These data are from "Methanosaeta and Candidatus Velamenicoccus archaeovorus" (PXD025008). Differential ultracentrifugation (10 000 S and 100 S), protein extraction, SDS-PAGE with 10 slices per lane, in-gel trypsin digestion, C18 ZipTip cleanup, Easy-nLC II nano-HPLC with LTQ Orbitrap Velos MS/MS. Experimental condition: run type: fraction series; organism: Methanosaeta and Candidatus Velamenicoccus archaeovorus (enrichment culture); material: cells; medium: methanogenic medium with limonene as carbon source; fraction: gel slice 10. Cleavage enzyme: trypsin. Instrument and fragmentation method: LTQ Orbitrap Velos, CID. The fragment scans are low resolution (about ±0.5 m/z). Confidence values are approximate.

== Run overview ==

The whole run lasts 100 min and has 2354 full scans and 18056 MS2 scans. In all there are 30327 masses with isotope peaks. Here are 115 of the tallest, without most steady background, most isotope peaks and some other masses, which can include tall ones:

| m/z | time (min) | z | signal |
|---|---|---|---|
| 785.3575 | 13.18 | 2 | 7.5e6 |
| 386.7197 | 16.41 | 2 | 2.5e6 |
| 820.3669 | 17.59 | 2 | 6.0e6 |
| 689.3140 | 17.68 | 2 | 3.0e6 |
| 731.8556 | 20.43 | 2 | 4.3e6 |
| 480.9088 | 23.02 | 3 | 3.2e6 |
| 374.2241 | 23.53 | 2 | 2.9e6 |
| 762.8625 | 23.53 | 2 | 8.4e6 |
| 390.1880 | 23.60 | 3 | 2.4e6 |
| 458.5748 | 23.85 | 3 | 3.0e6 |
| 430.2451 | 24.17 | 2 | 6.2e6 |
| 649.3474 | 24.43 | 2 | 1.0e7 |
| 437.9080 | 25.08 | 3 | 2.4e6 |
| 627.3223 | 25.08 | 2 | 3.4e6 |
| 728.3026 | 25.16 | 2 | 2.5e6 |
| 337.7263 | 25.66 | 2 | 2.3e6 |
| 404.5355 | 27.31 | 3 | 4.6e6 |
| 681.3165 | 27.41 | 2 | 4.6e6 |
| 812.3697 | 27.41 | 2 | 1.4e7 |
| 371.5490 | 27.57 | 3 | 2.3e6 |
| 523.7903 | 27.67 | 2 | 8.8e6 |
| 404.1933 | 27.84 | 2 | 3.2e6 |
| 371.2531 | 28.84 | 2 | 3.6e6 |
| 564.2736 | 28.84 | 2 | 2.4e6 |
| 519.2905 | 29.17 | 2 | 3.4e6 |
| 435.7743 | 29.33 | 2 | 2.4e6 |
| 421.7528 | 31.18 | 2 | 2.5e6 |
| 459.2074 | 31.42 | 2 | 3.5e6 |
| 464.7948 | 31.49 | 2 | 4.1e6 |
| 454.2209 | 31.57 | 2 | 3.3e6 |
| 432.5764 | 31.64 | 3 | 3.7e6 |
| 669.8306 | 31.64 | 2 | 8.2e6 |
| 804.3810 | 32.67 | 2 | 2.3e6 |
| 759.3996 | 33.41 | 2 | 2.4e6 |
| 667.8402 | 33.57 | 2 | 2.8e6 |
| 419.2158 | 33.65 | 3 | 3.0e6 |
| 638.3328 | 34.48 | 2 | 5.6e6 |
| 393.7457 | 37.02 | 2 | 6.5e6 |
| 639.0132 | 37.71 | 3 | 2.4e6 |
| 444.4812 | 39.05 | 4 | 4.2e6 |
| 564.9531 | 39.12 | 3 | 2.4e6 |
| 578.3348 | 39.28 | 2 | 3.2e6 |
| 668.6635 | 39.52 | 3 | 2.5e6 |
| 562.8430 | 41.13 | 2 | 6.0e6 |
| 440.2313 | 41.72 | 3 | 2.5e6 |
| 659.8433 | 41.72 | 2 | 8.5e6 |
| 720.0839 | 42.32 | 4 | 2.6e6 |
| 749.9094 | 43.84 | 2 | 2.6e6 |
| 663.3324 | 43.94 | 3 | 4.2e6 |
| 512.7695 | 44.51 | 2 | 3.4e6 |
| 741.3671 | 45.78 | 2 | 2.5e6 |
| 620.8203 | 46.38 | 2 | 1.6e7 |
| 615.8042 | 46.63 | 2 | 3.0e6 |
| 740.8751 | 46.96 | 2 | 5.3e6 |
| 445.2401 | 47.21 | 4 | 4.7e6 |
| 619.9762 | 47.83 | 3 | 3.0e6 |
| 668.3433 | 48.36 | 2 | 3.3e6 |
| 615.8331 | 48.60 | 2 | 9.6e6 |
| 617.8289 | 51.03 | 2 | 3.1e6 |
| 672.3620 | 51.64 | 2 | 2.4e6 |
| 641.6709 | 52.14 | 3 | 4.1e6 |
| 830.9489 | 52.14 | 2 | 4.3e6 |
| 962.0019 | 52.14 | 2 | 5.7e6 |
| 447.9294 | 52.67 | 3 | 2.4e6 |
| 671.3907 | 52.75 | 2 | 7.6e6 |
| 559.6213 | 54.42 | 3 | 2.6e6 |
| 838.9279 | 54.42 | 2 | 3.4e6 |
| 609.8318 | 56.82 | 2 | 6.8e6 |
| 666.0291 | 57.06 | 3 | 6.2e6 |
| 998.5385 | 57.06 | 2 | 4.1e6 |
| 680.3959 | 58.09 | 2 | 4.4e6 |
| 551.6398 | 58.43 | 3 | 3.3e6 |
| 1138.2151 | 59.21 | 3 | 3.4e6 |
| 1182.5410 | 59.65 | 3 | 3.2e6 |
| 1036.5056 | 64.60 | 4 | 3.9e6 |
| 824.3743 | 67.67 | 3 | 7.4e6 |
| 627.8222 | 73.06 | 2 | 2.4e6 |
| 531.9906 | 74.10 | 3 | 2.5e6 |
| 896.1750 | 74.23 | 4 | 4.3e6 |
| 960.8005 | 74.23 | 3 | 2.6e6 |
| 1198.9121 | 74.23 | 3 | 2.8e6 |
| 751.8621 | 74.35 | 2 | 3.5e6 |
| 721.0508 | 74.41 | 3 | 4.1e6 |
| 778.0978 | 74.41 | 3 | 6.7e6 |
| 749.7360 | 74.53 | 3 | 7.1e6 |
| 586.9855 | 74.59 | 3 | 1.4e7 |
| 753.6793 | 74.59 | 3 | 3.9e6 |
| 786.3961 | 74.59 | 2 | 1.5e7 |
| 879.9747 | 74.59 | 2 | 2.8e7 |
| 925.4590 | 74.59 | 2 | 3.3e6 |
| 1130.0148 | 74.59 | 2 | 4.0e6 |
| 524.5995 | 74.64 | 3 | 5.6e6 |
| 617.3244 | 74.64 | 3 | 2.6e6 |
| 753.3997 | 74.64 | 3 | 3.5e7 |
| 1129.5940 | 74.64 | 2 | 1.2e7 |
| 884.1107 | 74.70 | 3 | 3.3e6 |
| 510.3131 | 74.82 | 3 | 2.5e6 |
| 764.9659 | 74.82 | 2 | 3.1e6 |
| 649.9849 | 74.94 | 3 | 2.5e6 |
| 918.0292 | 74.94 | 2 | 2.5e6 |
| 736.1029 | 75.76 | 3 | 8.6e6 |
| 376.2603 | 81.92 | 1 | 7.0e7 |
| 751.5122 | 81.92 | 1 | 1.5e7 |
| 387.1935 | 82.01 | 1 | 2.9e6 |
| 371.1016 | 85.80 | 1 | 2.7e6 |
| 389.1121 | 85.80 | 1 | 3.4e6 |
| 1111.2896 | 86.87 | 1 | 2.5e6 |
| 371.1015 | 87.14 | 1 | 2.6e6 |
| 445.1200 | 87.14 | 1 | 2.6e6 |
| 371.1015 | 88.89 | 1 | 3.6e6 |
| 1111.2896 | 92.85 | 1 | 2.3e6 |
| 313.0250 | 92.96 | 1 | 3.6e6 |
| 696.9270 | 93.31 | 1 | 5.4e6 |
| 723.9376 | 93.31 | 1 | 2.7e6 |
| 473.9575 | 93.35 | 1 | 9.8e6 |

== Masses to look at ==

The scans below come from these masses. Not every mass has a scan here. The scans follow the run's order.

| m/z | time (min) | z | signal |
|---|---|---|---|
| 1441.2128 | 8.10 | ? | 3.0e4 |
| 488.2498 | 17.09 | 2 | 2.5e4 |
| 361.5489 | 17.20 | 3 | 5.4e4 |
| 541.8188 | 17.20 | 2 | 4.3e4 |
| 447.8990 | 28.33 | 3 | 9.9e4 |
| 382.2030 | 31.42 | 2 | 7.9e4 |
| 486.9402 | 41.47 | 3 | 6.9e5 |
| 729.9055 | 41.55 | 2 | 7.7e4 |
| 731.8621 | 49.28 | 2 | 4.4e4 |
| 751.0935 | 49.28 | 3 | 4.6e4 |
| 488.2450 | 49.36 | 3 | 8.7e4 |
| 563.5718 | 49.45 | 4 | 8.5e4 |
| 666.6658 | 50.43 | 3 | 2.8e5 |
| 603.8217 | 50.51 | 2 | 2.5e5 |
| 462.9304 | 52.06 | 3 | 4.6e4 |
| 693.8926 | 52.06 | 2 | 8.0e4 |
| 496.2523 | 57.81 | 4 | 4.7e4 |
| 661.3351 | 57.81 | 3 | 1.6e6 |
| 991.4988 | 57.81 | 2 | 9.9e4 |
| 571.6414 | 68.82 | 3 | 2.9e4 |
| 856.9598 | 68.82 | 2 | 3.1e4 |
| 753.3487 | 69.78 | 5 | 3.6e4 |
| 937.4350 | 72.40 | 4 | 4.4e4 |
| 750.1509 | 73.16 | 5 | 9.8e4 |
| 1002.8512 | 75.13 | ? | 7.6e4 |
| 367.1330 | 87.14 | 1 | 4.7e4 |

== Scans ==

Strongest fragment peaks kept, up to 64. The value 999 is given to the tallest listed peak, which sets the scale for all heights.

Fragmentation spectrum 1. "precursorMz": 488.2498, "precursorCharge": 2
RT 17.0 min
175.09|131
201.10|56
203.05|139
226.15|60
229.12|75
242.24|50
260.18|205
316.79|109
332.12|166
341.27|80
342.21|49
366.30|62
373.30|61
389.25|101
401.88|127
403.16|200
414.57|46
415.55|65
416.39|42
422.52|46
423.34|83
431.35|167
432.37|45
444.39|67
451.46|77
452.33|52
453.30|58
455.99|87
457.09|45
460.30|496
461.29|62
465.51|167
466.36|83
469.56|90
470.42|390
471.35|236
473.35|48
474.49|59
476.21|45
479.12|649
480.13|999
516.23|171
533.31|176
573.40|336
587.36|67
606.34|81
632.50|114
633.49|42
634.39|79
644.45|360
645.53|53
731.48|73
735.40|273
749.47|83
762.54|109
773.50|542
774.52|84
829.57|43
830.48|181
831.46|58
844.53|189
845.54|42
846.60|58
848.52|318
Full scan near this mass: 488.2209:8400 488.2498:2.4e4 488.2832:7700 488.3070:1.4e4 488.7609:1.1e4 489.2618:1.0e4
Top hit: MAEAIANGAK
Conf.: very strong
Ion assignments: 175.09 -> a2, 201.10 -> y2-NH3, 203.05 -> b2, 332.12 -> b3, 389.25 -> y4, 403.16 -> b4, 460.30 -> y5, 461.29 -> y5 iso1, 479.12 -> prec-H2O^2+, 480.13 -> prec-NH3^2+, 516.23 -> b5, 573.40 -> y6, 587.36 -> b6, 644.45 -> y7, 645.53 -> y7 iso1, 773.50 -> y8, 774.52 -> y8 iso1, 829.57 -> b9, 844.53 -> y9, 845.54 -> y9 iso1

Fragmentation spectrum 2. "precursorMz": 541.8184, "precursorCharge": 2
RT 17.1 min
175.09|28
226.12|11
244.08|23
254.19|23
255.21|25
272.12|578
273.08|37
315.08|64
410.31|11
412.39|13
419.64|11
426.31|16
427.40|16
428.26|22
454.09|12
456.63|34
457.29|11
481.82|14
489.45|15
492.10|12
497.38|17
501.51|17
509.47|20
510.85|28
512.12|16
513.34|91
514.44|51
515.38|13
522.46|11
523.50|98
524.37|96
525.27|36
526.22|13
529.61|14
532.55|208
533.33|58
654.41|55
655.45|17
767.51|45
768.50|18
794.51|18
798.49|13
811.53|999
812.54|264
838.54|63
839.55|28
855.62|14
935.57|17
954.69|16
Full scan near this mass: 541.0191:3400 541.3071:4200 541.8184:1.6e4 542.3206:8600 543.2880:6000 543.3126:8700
Top hit: KVIAQGVDPR
Conf.: very strong
Ion assignments: 175.09 -> y1, 254.19 -> y2-H2O, 255.21 -> y2-NH3, 272.12 -> y2, 428.26 -> y8^2+, 523.50 -> b5-NH3, 532.55 -> prec-H2O^2+, 654.41 -> y6-NH3, 655.45 -> y6-NH3 iso1, 811.53 -> b8, 812.54 -> b8 iso1, 838.54 -> y8-NH3, 839.55 -> y8-NH3 iso1

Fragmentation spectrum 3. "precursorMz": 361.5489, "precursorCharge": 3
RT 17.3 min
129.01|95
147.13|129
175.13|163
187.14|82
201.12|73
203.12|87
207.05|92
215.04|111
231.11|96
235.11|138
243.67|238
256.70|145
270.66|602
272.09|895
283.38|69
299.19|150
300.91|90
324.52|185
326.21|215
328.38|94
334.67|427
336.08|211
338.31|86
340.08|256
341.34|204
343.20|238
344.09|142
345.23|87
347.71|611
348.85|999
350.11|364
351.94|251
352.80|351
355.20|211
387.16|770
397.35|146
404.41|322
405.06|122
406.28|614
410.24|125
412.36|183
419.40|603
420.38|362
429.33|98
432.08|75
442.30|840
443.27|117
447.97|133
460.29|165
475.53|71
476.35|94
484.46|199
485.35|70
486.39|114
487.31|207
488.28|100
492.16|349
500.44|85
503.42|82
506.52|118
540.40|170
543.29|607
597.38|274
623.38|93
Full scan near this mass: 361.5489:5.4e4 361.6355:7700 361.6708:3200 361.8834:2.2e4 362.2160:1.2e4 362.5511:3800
Top hit: KVIAQGVDPR
Conf.: very strong
Ion assignments: 175.13 -> y1, 270.66 -> b5^2+, 272.09 -> y2 or y5^2+, 299.19 -> b6^2+, 341.34 -> b3, 348.85 -> b7^2+, 387.16 -> y3, 406.28 -> b8^2+, 412.36 -> b4, 486.39 -> y4, 540.40 -> b5, 543.29 -> y5, 597.38 -> b6

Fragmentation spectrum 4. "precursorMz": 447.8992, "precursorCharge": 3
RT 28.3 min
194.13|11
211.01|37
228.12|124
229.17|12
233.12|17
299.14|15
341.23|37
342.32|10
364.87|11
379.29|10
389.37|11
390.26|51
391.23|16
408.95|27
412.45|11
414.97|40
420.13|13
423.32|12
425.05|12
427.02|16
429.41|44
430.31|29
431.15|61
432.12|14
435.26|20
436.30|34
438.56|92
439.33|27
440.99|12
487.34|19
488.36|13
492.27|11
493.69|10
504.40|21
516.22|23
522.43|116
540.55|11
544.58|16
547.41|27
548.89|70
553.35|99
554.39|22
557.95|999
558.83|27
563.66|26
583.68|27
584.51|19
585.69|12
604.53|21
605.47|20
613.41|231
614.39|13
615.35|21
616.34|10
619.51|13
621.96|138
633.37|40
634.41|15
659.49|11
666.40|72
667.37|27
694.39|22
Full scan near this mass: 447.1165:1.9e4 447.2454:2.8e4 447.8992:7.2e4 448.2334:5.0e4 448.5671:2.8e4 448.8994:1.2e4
Top hit: VQAGEELVHTMK
Conf.: very strong
Ion assignments: 228.12 -> b2, 429.41 -> y7^2+, 516.22 -> y4, 522.43 -> y9^2+, 557.95 -> y10^2+, 615.35 -> y5, 616.34 -> y5 iso1, 621.96 -> y11^2+

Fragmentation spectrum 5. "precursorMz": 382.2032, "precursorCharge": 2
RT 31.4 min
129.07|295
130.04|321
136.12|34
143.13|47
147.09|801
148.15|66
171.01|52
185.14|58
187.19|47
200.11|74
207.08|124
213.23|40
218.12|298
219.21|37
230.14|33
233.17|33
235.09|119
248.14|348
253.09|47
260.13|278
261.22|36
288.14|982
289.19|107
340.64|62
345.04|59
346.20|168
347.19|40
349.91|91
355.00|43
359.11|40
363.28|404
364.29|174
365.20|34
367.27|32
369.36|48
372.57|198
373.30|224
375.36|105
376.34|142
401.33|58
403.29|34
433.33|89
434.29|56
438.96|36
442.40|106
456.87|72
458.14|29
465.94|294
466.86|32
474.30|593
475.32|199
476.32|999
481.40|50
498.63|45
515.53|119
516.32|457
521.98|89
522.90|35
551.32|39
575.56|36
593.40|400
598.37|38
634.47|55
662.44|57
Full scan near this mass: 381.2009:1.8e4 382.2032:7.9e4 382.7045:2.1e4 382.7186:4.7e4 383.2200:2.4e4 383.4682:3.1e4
Top hit: no reliable match

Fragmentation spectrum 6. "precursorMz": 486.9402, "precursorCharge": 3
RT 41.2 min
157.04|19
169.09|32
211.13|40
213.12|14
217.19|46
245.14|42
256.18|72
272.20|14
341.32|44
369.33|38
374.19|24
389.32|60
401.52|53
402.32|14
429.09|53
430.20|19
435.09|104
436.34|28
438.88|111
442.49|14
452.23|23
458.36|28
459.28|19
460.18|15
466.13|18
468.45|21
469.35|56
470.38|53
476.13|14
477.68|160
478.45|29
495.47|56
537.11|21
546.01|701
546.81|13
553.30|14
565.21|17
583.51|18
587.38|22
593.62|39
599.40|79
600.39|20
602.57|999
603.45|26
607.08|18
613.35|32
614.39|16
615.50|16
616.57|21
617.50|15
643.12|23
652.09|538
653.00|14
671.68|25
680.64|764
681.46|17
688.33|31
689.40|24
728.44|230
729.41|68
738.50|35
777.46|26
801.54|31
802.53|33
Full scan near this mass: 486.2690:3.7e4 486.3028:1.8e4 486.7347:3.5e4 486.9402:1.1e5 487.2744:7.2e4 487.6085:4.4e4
Top hit: VGVITLVYSHSQR
Conf.: very strong
Ion assignments: 256.18 -> b3, 369.33 -> b4, 389.32 -> y6^2+, 435.09 -> y11^3+, 438.88 -> y7^2+, 495.47 -> y8^2+, 546.01 -> y9^2+, 602.57 -> y10^2+, 652.09 -> y11^2+, 680.64 -> y12^2+, 777.46 -> y6

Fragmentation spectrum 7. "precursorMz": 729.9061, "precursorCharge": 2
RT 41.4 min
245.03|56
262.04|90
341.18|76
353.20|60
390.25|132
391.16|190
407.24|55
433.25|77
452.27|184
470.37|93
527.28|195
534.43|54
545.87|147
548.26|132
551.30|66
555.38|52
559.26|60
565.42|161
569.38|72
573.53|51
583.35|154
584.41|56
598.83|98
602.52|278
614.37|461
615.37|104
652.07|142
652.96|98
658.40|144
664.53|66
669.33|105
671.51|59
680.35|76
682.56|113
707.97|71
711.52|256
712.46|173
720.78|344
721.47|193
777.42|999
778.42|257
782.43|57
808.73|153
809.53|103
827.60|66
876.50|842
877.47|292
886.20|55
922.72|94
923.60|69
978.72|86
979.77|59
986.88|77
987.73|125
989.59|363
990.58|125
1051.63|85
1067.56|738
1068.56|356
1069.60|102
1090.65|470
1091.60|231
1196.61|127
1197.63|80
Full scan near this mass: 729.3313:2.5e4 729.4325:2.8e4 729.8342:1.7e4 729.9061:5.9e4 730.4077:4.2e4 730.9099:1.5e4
Same neutral mass as scan 6, in a different charge state and at about the same time. Shared peaks include that scan's y6, y9^2+, y10^2+, y11^2+ and y12^2+.
Top hit: VGVITLVYSHSQR
Conf.: very strong
Ion assignments: 341.18 -> a4, 390.25 -> y3, 452.27 -> b5-H2O, 470.37 -> b5, 527.28 -> y4, 545.87 -> y9^2+, 555.38 -> a6, 565.42 -> b6-H2O, 583.35 -> b6, 584.41 -> b6 iso1, 602.52 -> y10^2+, 614.37 -> y5, 615.37 -> y5 iso1, 652.07 -> y11^2+, 664.53 -> b7-H2O, 671.51 -> y12-H2O^2+, 680.35 -> y12^2+, 682.56 -> b7, 720.78 -> prec-H2O^2+, 777.42 -> y6, 778.42 -> y6 iso1, 827.60 -> b8-H2O, 876.50 -> y7, 877.47 -> y7 iso1, 989.59 -> y8, 990.58 -> y8 iso1, 1051.63 -> b10-H2O, 1090.65 -> y9, 1091.60 -> y9 iso1

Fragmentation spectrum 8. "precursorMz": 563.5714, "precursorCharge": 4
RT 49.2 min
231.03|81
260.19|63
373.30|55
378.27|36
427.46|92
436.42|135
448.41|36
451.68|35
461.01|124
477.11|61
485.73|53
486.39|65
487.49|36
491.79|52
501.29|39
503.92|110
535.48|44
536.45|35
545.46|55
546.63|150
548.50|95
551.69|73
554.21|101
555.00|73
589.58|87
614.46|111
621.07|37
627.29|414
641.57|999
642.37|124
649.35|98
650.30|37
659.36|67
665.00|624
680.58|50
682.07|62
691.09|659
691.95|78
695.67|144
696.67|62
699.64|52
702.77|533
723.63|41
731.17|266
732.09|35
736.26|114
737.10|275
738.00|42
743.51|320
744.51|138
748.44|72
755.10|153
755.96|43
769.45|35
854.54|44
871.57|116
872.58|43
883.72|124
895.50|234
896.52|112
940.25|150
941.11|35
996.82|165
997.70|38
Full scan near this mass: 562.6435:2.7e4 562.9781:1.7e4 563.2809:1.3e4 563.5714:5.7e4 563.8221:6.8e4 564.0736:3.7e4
Top hit: KGDTVKPGQAIGEVQEQLLIK
Conf.: very strong
Ion assignments: 260.19 -> y2, 373.30 -> y3, 436.42 -> y7^2+, 461.01 -> b14^3+, 486.39 -> y4, 491.79 -> b10^2+, 501.29 -> b5, 503.92 -> b15^3+, 548.50 -> b11^2+, 589.58 -> b17^3+, 614.46 -> y5, 627.29 -> b18^3+, 641.57 -> b13^2+, 665.00 -> b19^3+, 691.09 -> b14^2+, 743.51 -> y6, 744.51 -> y6 iso1, 755.10 -> b15^2+, 854.54 -> y7-NH3, 871.57 -> y7, 872.58 -> y7 iso1, 883.72 -> b17^2+, 940.25 -> b18^2+, 996.82 -> b19^2+

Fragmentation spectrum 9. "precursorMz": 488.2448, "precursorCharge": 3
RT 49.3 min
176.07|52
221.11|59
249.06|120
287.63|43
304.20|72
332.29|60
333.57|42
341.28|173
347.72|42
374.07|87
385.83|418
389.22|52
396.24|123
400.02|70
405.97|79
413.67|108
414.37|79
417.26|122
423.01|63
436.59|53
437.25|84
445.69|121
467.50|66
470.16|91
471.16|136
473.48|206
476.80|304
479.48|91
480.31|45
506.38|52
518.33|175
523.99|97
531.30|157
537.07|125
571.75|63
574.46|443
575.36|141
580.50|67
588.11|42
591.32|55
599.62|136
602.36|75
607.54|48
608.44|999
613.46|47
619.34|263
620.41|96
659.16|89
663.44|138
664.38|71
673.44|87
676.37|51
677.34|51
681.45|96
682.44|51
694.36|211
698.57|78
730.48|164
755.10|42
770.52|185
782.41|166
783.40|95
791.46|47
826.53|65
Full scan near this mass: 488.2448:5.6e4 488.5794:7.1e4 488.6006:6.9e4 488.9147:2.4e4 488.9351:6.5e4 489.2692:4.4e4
Top hit: KFDDIYYTIER
Conf.: very strong
Ion assignments: 304.20 -> y2, 341.28 -> y5^2+, 417.26 -> y3, 423.01 -> y6^2+, 473.48 -> b7^2+, 479.48 -> y7^2+, 506.38 -> b4, 518.33 -> y4, 523.99 -> b8^2+, 537.07 -> y8^2+, 580.50 -> b9^2+, 619.34 -> b5, 620.41 -> b5 iso1, 681.45 -> y5, 682.44 -> y5 iso1, 782.41 -> b6, 783.40 -> b6 iso1

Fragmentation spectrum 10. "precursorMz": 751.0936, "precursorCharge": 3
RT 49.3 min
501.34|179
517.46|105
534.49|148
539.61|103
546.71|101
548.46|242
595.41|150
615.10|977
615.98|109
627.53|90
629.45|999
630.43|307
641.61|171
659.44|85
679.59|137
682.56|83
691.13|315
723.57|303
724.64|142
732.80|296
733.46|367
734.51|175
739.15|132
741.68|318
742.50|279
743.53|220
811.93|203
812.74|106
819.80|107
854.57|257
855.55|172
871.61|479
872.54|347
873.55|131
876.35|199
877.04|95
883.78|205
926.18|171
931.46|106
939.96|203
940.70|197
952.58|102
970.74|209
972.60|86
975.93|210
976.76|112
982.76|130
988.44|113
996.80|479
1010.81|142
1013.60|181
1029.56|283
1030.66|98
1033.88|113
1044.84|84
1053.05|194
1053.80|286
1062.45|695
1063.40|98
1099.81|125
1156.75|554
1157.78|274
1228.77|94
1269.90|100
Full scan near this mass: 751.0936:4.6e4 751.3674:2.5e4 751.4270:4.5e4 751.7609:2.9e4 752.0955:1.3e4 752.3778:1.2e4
Same neutral mass as scan 8, in a different charge state and at about the same time. Shared peaks include that scan's b5, b11^2+, b13^2+, b14^2+, b17^2+, b19^2+, y6 and y7.
Top hit: KGDTVKPGQAIGEVQEQLLIK
Conf.: very strong
Ion assignments: 501.34 -> b5, 548.46 -> b11^2+, 629.45 -> b6, 630.43 -> b6 iso1, 641.61 -> b13^2+, 691.13 -> b14^2+, 743.53 -> y6, 811.93 -> y15^2+, 854.57 -> y7-NH3, 855.55 -> y7-NH3 iso1, 871.61 -> y7, 876.35 -> y16^2+, 883.78 -> b17^2+, 970.74 -> y8, 996.80 -> b19^2+, 1033.88 -> y19^2+, 1062.45 -> y20^2+, 1099.81 -> y9, 1156.75 -> y10, 1157.78 -> y10 iso1, 1269.90 -> y11

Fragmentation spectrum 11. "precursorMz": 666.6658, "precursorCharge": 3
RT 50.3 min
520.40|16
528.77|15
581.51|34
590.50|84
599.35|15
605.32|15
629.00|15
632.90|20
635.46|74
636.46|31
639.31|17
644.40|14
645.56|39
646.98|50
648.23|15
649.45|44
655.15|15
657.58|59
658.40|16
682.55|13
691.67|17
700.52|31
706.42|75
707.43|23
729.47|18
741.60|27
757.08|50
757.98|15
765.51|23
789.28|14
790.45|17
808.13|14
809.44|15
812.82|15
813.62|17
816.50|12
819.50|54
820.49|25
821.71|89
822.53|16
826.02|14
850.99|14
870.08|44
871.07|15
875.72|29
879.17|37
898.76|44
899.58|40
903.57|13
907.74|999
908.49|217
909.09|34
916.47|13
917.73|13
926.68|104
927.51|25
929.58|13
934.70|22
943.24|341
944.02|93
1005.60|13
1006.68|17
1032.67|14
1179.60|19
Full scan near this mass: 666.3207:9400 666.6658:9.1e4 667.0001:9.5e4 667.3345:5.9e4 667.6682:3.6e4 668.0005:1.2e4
Top hit: IAGDELEHQGELADM[Oxidation]IIK
Conf.: very strong
Ion assignments: 590.50 -> b11^2+, 635.46 -> y5, 636.46 -> y5 iso1, 646.98 -> b12^2+, 706.42 -> y6, 707.43 -> y6 iso1, 757.08 -> y13^2+, 819.50 -> y7, 820.49 -> y7 iso1, 821.71 -> y14^2+, 879.17 -> y15^2+, 907.74 -> y16^2+, 926.68 -> b17^2+, 943.24 -> y17^2+

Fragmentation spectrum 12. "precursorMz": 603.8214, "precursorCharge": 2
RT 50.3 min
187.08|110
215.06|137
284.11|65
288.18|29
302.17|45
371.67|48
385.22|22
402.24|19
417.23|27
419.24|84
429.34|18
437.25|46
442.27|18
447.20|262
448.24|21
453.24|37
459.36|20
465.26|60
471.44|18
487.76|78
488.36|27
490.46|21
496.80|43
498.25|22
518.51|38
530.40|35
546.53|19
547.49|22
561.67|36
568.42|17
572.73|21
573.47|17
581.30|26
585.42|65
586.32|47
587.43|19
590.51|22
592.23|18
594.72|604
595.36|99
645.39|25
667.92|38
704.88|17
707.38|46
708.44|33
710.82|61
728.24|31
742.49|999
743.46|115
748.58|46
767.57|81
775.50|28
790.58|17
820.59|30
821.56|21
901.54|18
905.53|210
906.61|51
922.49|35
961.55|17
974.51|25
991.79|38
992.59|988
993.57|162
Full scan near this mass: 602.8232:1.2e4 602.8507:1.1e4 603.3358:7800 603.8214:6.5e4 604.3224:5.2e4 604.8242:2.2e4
Top hit: TLSYPDLEIR
Conf.: very strong
Ion assignments: 187.08 -> a2, 215.06 -> b2, 284.11 -> b3-H2O, 288.18 -> y2, 302.17 -> b3, 417.23 -> y3, 437.25 -> a4, 447.20 -> b4-H2O, 453.24 -> y7^2+, 465.26 -> b4, 496.80 -> y8^2+, 530.40 -> y4, 594.72 -> prec-H2O^2+, 645.39 -> y5, 742.49 -> y6, 743.46 -> y6 iso1, 905.53 -> y7, 906.61 -> y7 iso1, 974.51 -> y8-H2O, 992.59 -> y8, 993.57 -> y8 iso1

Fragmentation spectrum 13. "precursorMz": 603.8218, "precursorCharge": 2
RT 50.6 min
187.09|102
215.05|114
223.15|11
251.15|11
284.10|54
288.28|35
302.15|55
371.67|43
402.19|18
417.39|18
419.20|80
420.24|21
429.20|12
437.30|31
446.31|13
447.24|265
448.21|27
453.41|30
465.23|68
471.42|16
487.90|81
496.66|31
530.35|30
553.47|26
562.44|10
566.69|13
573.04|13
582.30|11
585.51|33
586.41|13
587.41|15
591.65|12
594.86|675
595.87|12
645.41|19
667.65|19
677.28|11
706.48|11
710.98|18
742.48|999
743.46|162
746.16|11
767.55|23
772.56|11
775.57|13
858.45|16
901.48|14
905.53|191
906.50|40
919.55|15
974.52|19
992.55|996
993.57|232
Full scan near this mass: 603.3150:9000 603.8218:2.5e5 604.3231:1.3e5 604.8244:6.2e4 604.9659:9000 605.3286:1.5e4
Same precursor as scan 12 and at about the same time. Recurring here: that scan's b4, y2, y4, y6, y7, y7^2+, y8 and y8^2+.
Top hit: TLSYPDLEIR
Conf.: very strong
Ion assignments: 187.09 -> a2, 215.05 -> b2, 284.10 -> b3-H2O, 288.28 -> y2, 302.15 -> b3, 371.67 -> y6^2+, 437.30 -> a4, 447.24 -> b4-H2O, 453.41 -> y7^2+, 465.23 -> b4, 487.90 -> y8-H2O^2+, 496.66 -> y8^2+, 530.35 -> y4, 553.47 -> y9^2+, 594.86 -> prec-H2O^2+, 742.48 -> y6, 743.46 -> y6 iso1, 905.53 -> y7, 906.50 -> y7 iso1, 992.55 -> y8, 993.57 -> y8 iso1

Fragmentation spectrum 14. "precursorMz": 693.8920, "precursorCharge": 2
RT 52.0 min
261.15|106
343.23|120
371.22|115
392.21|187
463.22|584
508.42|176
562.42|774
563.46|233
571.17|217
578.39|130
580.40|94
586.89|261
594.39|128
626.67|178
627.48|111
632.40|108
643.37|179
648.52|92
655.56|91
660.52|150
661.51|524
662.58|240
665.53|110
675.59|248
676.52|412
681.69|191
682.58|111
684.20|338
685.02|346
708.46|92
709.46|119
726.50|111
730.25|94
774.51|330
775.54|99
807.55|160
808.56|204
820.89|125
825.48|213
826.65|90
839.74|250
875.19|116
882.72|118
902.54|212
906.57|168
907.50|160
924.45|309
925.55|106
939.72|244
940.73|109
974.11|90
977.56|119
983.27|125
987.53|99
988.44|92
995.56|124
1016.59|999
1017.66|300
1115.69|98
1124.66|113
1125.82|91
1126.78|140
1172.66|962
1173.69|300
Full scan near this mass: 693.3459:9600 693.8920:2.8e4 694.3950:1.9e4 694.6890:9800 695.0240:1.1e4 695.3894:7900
Top hit: TLGVNQLVVAMNK
Conf.: very strong
Ion assignments: 261.15 -> y2, 343.23 -> a4, 371.22 -> b4, 392.21 -> y3, 463.22 -> y4, 562.42 -> y5, 563.46 -> y5 iso1, 586.89 -> y11^2+, 643.37 -> y12^2+ or y6-H2O, 661.51 -> y6, 662.58 -> y6 iso1, 685.02 -> prec-H2O^2+, 708.46 -> b7-H2O, 709.46 -> b7-NH3, 726.50 -> b7, 774.51 -> y7, 775.54 -> y7 iso1, 807.55 -> b8-H2O, 808.56 -> b8-NH3, 825.48 -> b8, 826.65 -> b8 iso1, 902.54 -> y8, 906.57 -> b9-H2O, 924.45 -> b9, 925.55 -> b9 iso1, 977.56 -> b10-H2O, 995.56 -> b10, 1016.59 -> y9, 1017.66 -> y9 iso1, 1115.69 -> y10, 1126.78 -> b11, 1172.66 -> y11, 1173.69 -> y11 iso1

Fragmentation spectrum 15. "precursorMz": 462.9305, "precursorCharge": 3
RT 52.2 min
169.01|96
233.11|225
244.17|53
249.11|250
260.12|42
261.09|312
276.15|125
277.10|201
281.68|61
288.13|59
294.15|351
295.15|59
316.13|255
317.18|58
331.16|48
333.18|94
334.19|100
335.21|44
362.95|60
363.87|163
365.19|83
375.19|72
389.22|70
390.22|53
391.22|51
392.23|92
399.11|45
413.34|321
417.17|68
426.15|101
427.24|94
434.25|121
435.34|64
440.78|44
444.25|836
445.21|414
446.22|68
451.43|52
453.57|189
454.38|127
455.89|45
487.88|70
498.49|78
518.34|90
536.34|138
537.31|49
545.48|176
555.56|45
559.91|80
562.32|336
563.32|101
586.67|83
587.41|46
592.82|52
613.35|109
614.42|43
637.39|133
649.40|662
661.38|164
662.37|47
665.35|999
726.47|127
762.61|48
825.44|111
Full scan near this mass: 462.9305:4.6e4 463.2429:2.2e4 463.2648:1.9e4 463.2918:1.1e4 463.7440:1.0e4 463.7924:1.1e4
The same neutral mass as scan 14, in a different charge state and at about the same time. Recurring here: scan 14's b7, b8, y2, y3, y5 and y6.
Top hit: TLGVNQLVVAMNK
Conf.: strong
Ion assignments: 261.09 -> y2, 281.68 -> y5^2+, 331.16 -> y6^2+, 363.87 -> b7^2+, 375.19 -> y3-NH3, 392.23 -> y3, 413.34 -> b8^2+, 498.49 -> b10^2+, 562.32 -> y5, 563.32 -> y5 iso1, 613.35 -> b6, 614.42 -> b6 iso1, 661.38 -> y6, 662.37 -> y6 iso1, 726.47 -> b7, 825.44 -> b8

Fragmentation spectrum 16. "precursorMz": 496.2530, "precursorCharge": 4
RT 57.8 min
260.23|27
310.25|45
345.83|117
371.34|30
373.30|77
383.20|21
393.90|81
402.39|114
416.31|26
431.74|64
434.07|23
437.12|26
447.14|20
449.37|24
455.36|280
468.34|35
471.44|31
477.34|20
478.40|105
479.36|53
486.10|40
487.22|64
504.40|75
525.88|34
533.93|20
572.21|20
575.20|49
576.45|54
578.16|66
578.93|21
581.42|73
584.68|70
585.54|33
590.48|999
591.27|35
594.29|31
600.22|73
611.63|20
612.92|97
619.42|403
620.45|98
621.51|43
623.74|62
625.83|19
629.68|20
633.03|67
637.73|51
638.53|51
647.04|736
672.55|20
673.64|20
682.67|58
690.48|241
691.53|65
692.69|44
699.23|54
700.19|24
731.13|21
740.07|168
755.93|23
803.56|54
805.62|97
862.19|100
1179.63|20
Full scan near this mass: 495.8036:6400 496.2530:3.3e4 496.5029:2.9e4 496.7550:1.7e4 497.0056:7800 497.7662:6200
Against scan 11, the neutral mass is about 15.99 Da lighter. The peaks in common include scan 11's b11^2+ and b12^2+. Moved by the same mass: that scan's y5 to 619.42, y6 to 690.48, y7 to 803.56.
Top hit: IAGDELEHQGELADMIIK
Conf.: very strong
Ion assignments: 260.23 -> y2, 345.83 -> y6^2+, 373.30 -> y3, 402.39 -> y7^2+, 468.34 -> b5-H2O, 504.40 -> y4, 525.88 -> b10^2+, 590.48 -> b11^2+, 619.42 -> y5, 620.45 -> y5 iso1, 647.04 -> b12^2+, 690.48 -> y6, 691.53 -> y6 iso1, 740.07 -> b14^2+ or y13-H2O^2+, 803.56 -> y7, 805.62 -> b15^2+, 862.19 -> b16^2+ or y15-H2O^2+, 1179.63 -> b11

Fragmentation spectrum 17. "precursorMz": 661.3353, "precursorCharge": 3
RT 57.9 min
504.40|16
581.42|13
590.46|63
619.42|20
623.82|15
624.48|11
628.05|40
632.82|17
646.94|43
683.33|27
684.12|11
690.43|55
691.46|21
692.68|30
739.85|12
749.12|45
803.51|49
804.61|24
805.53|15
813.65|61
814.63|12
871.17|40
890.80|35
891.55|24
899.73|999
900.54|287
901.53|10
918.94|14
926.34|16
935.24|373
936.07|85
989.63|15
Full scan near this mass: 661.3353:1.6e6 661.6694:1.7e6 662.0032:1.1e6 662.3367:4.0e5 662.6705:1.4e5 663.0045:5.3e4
The same neutral mass as scan 16, at another charge and at about the same time. Recurring here: that scan's b11^2+, b12^2+, y5, y6 and y7.
Top hit: IAGDELEHQGELADMIIK
Conf.: very strong
Ion assignments: 590.46 -> b11^2+, 619.42 -> y5, 628.05 -> y11^2+, 646.94 -> b12^2+, 690.43 -> y6, 691.46 -> y6 iso1, 692.68 -> y12^2+, 749.12 -> y13^2+, 803.51 -> y7, 804.61 -> y7 iso1, 813.65 -> y14^2+, 871.17 -> y15^2+, 899.73 -> y16^2+, 935.24 -> y17^2+, 989.63 -> y9

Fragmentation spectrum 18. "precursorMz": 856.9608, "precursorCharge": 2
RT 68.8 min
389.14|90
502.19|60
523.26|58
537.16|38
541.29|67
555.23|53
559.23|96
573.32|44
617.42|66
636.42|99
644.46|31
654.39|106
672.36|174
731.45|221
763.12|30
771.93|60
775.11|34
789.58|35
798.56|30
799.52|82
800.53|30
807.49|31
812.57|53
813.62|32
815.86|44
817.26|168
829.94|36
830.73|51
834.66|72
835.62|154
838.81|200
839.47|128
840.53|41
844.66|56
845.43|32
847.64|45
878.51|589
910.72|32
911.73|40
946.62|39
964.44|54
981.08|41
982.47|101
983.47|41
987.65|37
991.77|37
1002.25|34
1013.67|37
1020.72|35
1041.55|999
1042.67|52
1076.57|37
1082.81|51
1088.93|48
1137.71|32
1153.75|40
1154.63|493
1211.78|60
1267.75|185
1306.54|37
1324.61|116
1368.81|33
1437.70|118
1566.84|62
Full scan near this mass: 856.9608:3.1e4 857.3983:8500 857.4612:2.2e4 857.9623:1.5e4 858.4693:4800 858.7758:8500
Top hit: AVSSTLLYFNDIIEK
Conf.: very strong
Ion assignments: 389.14 -> y3, 502.19 -> y4, 541.29 -> b6-H2O, 559.23 -> b6, 617.42 -> y5, 644.46 -> a7, 654.39 -> b7-H2O, 672.36 -> b7, 731.45 -> y6, 771.93 -> y13^2+, 807.49 -> a8, 835.62 -> b8, 878.51 -> y7, 964.44 -> b9-H2O, 982.47 -> b9, 983.47 -> b9 iso1, 1041.55 -> y8, 1042.67 -> y8 iso1, 1137.71 -> y9-NH3, 1154.63 -> y9, 1211.78 -> b11, 1267.75 -> y10, 1324.61 -> b12, 1368.81 -> y11, 1437.70 -> b13, 1566.84 -> b14

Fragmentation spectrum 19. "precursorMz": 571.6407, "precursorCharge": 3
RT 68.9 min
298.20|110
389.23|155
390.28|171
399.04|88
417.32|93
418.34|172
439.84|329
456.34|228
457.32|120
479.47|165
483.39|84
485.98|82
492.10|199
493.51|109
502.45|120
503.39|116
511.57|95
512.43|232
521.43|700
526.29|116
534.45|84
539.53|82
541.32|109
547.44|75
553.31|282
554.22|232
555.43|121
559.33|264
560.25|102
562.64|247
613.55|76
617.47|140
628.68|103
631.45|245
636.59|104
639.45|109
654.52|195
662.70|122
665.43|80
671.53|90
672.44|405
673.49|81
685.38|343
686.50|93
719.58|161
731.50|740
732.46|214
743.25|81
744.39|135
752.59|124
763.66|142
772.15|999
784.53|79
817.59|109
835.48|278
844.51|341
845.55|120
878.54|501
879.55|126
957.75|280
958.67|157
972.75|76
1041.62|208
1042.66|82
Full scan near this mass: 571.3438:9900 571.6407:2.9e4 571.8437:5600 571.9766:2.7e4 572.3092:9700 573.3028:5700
Same neutral mass as scan 18, at another charge and at about the same time. The peaks in common include that scan's b8, y3, y4, y5, y6, y7, y8 and y13^2+.
Top hit: AVSSTLLYFNDIIEK
Conf.: very strong
Ion assignments: 389.23 -> y3, 439.84 -> y7^2+, 492.10 -> b9^2+, 502.45 -> y4, 521.43 -> y8^2+, 541.32 -> b6-H2O, 559.33 -> b6, 560.25 -> b6 iso1, 617.47 -> y5, 672.44 -> b7, 673.49 -> b7 iso1, 719.58 -> b13^2+ or y12-H2O^2+, 731.50 -> y6, 732.46 -> y6 iso1, 772.15 -> y13^2+, 835.48 -> b8, 878.54 -> y7, 879.55 -> y7 iso1, 1041.62 -> y8, 1042.66 -> y8 iso1

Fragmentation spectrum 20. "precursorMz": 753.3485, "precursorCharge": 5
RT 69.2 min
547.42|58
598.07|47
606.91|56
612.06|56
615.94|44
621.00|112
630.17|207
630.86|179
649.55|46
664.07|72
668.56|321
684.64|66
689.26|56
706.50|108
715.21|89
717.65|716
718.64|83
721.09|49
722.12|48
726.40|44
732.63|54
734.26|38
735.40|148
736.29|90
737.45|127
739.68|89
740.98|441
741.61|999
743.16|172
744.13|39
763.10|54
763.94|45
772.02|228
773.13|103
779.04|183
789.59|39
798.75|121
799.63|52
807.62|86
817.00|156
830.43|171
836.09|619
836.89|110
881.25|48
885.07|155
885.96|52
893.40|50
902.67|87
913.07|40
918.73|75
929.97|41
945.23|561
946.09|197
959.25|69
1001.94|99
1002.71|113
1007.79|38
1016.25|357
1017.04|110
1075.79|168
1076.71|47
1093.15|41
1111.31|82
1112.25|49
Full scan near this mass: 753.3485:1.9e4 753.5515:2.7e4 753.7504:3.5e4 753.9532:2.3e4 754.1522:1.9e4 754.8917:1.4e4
Top hit: YYHVNADM[Oxidation]TFGNLAFNPDDYHAAVDEVIAAM[Oxidation]KK
Conf.: strong
Ion assignments: 668.56 -> y18^3+, 715.21 -> b12^2+, 717.65 -> y19^3+, 740.98 -> y20^3+, 772.02 -> b13^2+, 779.04 -> y21^3+, 807.62 -> b14^2+, 817.00 -> y22^3+, 836.09 -> y23^3+, 885.07 -> y24^3+, 945.23 -> y17^2+, 1001.94 -> y18^2+, 1075.79 -> y19^2+, 1111.31 -> y20^2+ or b9

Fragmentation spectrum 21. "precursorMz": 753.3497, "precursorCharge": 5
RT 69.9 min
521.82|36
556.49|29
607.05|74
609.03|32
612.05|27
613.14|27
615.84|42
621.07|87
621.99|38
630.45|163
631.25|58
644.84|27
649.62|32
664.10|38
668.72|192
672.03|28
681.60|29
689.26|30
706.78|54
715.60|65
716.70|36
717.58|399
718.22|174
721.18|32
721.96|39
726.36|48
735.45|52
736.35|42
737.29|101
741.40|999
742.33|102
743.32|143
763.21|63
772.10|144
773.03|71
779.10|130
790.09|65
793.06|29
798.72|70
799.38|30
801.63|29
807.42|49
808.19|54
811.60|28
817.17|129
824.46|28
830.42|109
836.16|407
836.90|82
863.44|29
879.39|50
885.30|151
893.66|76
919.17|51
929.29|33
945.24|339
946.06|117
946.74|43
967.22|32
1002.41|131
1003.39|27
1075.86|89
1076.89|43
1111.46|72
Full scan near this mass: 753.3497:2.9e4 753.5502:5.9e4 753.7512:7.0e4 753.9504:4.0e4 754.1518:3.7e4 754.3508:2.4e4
The same precursor as scan 20. Shared peaks include that scan's b13^2+, y17^2+, y19^2+, y19^3+, y20^3+, y21^3+ and y23^3+.
Top hit: YYHVNADM[Oxidation]TFGNLAFNPDDYHAAVDEVIAAM[Oxidation]KK
Conf.: strong
Ion assignments: 717.58 -> y19^3+, 741.40 -> y20^3+, 772.10 -> b13^2+, 779.10 -> y21^3+, 836.16 -> y23^3+, 863.44 -> b7, 945.24 -> y17^2+, 1002.41 -> y18^2+ or y9-H2O, 1075.86 -> y19^2+, 1111.46 -> b9

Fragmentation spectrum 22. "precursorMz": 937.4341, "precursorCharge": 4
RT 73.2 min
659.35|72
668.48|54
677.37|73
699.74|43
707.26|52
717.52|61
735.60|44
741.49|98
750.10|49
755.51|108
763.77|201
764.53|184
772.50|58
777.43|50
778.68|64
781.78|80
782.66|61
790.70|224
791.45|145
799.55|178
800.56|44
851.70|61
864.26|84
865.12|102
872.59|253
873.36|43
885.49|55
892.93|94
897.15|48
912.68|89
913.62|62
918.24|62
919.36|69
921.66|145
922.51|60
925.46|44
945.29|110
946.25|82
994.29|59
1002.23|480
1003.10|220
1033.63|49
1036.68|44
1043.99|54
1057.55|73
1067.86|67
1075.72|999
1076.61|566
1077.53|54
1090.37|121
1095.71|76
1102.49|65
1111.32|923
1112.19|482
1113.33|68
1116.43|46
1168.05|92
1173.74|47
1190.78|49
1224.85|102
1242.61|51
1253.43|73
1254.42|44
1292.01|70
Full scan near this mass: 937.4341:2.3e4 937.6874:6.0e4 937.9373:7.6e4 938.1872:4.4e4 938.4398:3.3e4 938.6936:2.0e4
Against scan 20, the neutral mass is about 16.00 Da lighter. Recurring here: that scan's y17^2+, y18^2+ and y19^2+. Shifted by that mass, divided by the ion's charge: scan 20's b13^2+ to 763.77, b14^2+ to 799.55.
Top hit: YYHVNADMTFGNLAFNPDDYHAAVDEVIAAM[Oxidation]KK
Conf.: strong
Ion assignments: 763.77 -> b13^2+, 799.55 -> b14^2+, 945.29 -> y17^2+, 994.29 -> b8, 1002.23 -> y18^2+, 1075.72 -> y19^2+, 1111.32 -> y20^2+, 1168.05 -> y21^2+, 1190.78 -> y11, 1224.85 -> y22^2+, 1242.61 -> b10

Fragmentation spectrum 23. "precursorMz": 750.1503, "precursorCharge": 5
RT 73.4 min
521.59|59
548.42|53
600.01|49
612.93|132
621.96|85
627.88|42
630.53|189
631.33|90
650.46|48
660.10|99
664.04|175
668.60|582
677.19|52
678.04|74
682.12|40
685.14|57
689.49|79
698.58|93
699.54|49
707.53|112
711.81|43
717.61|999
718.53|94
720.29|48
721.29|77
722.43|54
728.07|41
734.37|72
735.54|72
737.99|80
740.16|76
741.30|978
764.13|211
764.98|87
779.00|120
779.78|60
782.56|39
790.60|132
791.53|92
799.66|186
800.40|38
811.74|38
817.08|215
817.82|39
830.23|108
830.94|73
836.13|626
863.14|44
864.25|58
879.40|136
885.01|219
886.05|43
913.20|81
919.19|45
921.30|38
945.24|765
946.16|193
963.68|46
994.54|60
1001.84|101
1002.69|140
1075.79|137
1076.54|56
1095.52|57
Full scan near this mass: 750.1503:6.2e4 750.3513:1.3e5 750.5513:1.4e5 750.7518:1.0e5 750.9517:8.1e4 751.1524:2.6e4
Same neutral mass as scan 22, at another charge and at about the same time. Shared peaks include that scan's b8, b13^2+, b14^2+, y17^2+, y18^2+ and y19^2+.
Top hit: YYHVNADMTFGNLAFNPDDYHAAVDEVIAAM[Oxidation]KK
Conf.: strong
Ion assignments: 621.96 -> b10^2+, 630.53 -> y17^3+, 668.60 -> y18^3+, 707.53 -> b12^2+, 717.61 -> y19^3+, 741.30 -> y20^3+, 764.13 -> b13^2+, 779.00 -> y21^3+, 799.66 -> b14^2+, 836.13 -> y23^3+, 885.01 -> y24^3+, 945.24 -> y17^2+, 994.54 -> b8, 1001.84 -> y18^2+, 1075.79 -> y19^2+, 1095.52 -> b9

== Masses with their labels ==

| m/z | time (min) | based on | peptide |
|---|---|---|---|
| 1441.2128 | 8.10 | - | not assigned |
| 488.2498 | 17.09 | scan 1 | MAEAIANGAK |
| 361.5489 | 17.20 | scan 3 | KVIAQGVDPR |
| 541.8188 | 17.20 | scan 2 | KVIAQGVDPR |
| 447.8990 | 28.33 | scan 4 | VQAGEELVHTMK |
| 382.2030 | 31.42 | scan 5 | not assigned |
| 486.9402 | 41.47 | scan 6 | VGVITLVYSHSQR |
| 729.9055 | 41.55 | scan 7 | VGVITLVYSHSQR |
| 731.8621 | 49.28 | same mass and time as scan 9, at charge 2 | KFDDIYYTIER |
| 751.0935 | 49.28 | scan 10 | KGDTVKPGQAIGEVQEQLLIK |
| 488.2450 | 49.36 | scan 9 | KFDDIYYTIER |
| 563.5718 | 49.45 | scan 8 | KGDTVKPGQAIGEVQEQLLIK |
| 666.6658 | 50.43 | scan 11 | IAGDELEHQGELADM[Oxidation]IIK |
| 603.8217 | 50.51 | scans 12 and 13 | TLSYPDLEIR |
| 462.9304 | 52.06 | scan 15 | TLGVNQLVVAMNK |
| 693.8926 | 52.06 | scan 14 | TLGVNQLVVAMNK |
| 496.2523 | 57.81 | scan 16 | IAGDELEHQGELADMIIK |
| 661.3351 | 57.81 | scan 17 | IAGDELEHQGELADMIIK |
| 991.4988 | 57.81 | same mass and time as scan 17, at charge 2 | IAGDELEHQGELADMIIK |
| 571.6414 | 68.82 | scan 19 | AVSSTLLYFNDIIEK |
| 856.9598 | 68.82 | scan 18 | AVSSTLLYFNDIIEK |
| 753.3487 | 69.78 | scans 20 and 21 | YYHVNADM[Oxidation]TFGNLAFNPDDYHAAVDEVIAAM[Oxidation]KK |
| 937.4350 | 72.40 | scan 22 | YYHVNADMTFGNLAFNPDDYHAAVDEVIAAM[Oxidation]KK |
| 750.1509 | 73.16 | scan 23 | YYHVNADMTFGNLAFNPDDYHAAVDEVIAAM[Oxidation]KK |
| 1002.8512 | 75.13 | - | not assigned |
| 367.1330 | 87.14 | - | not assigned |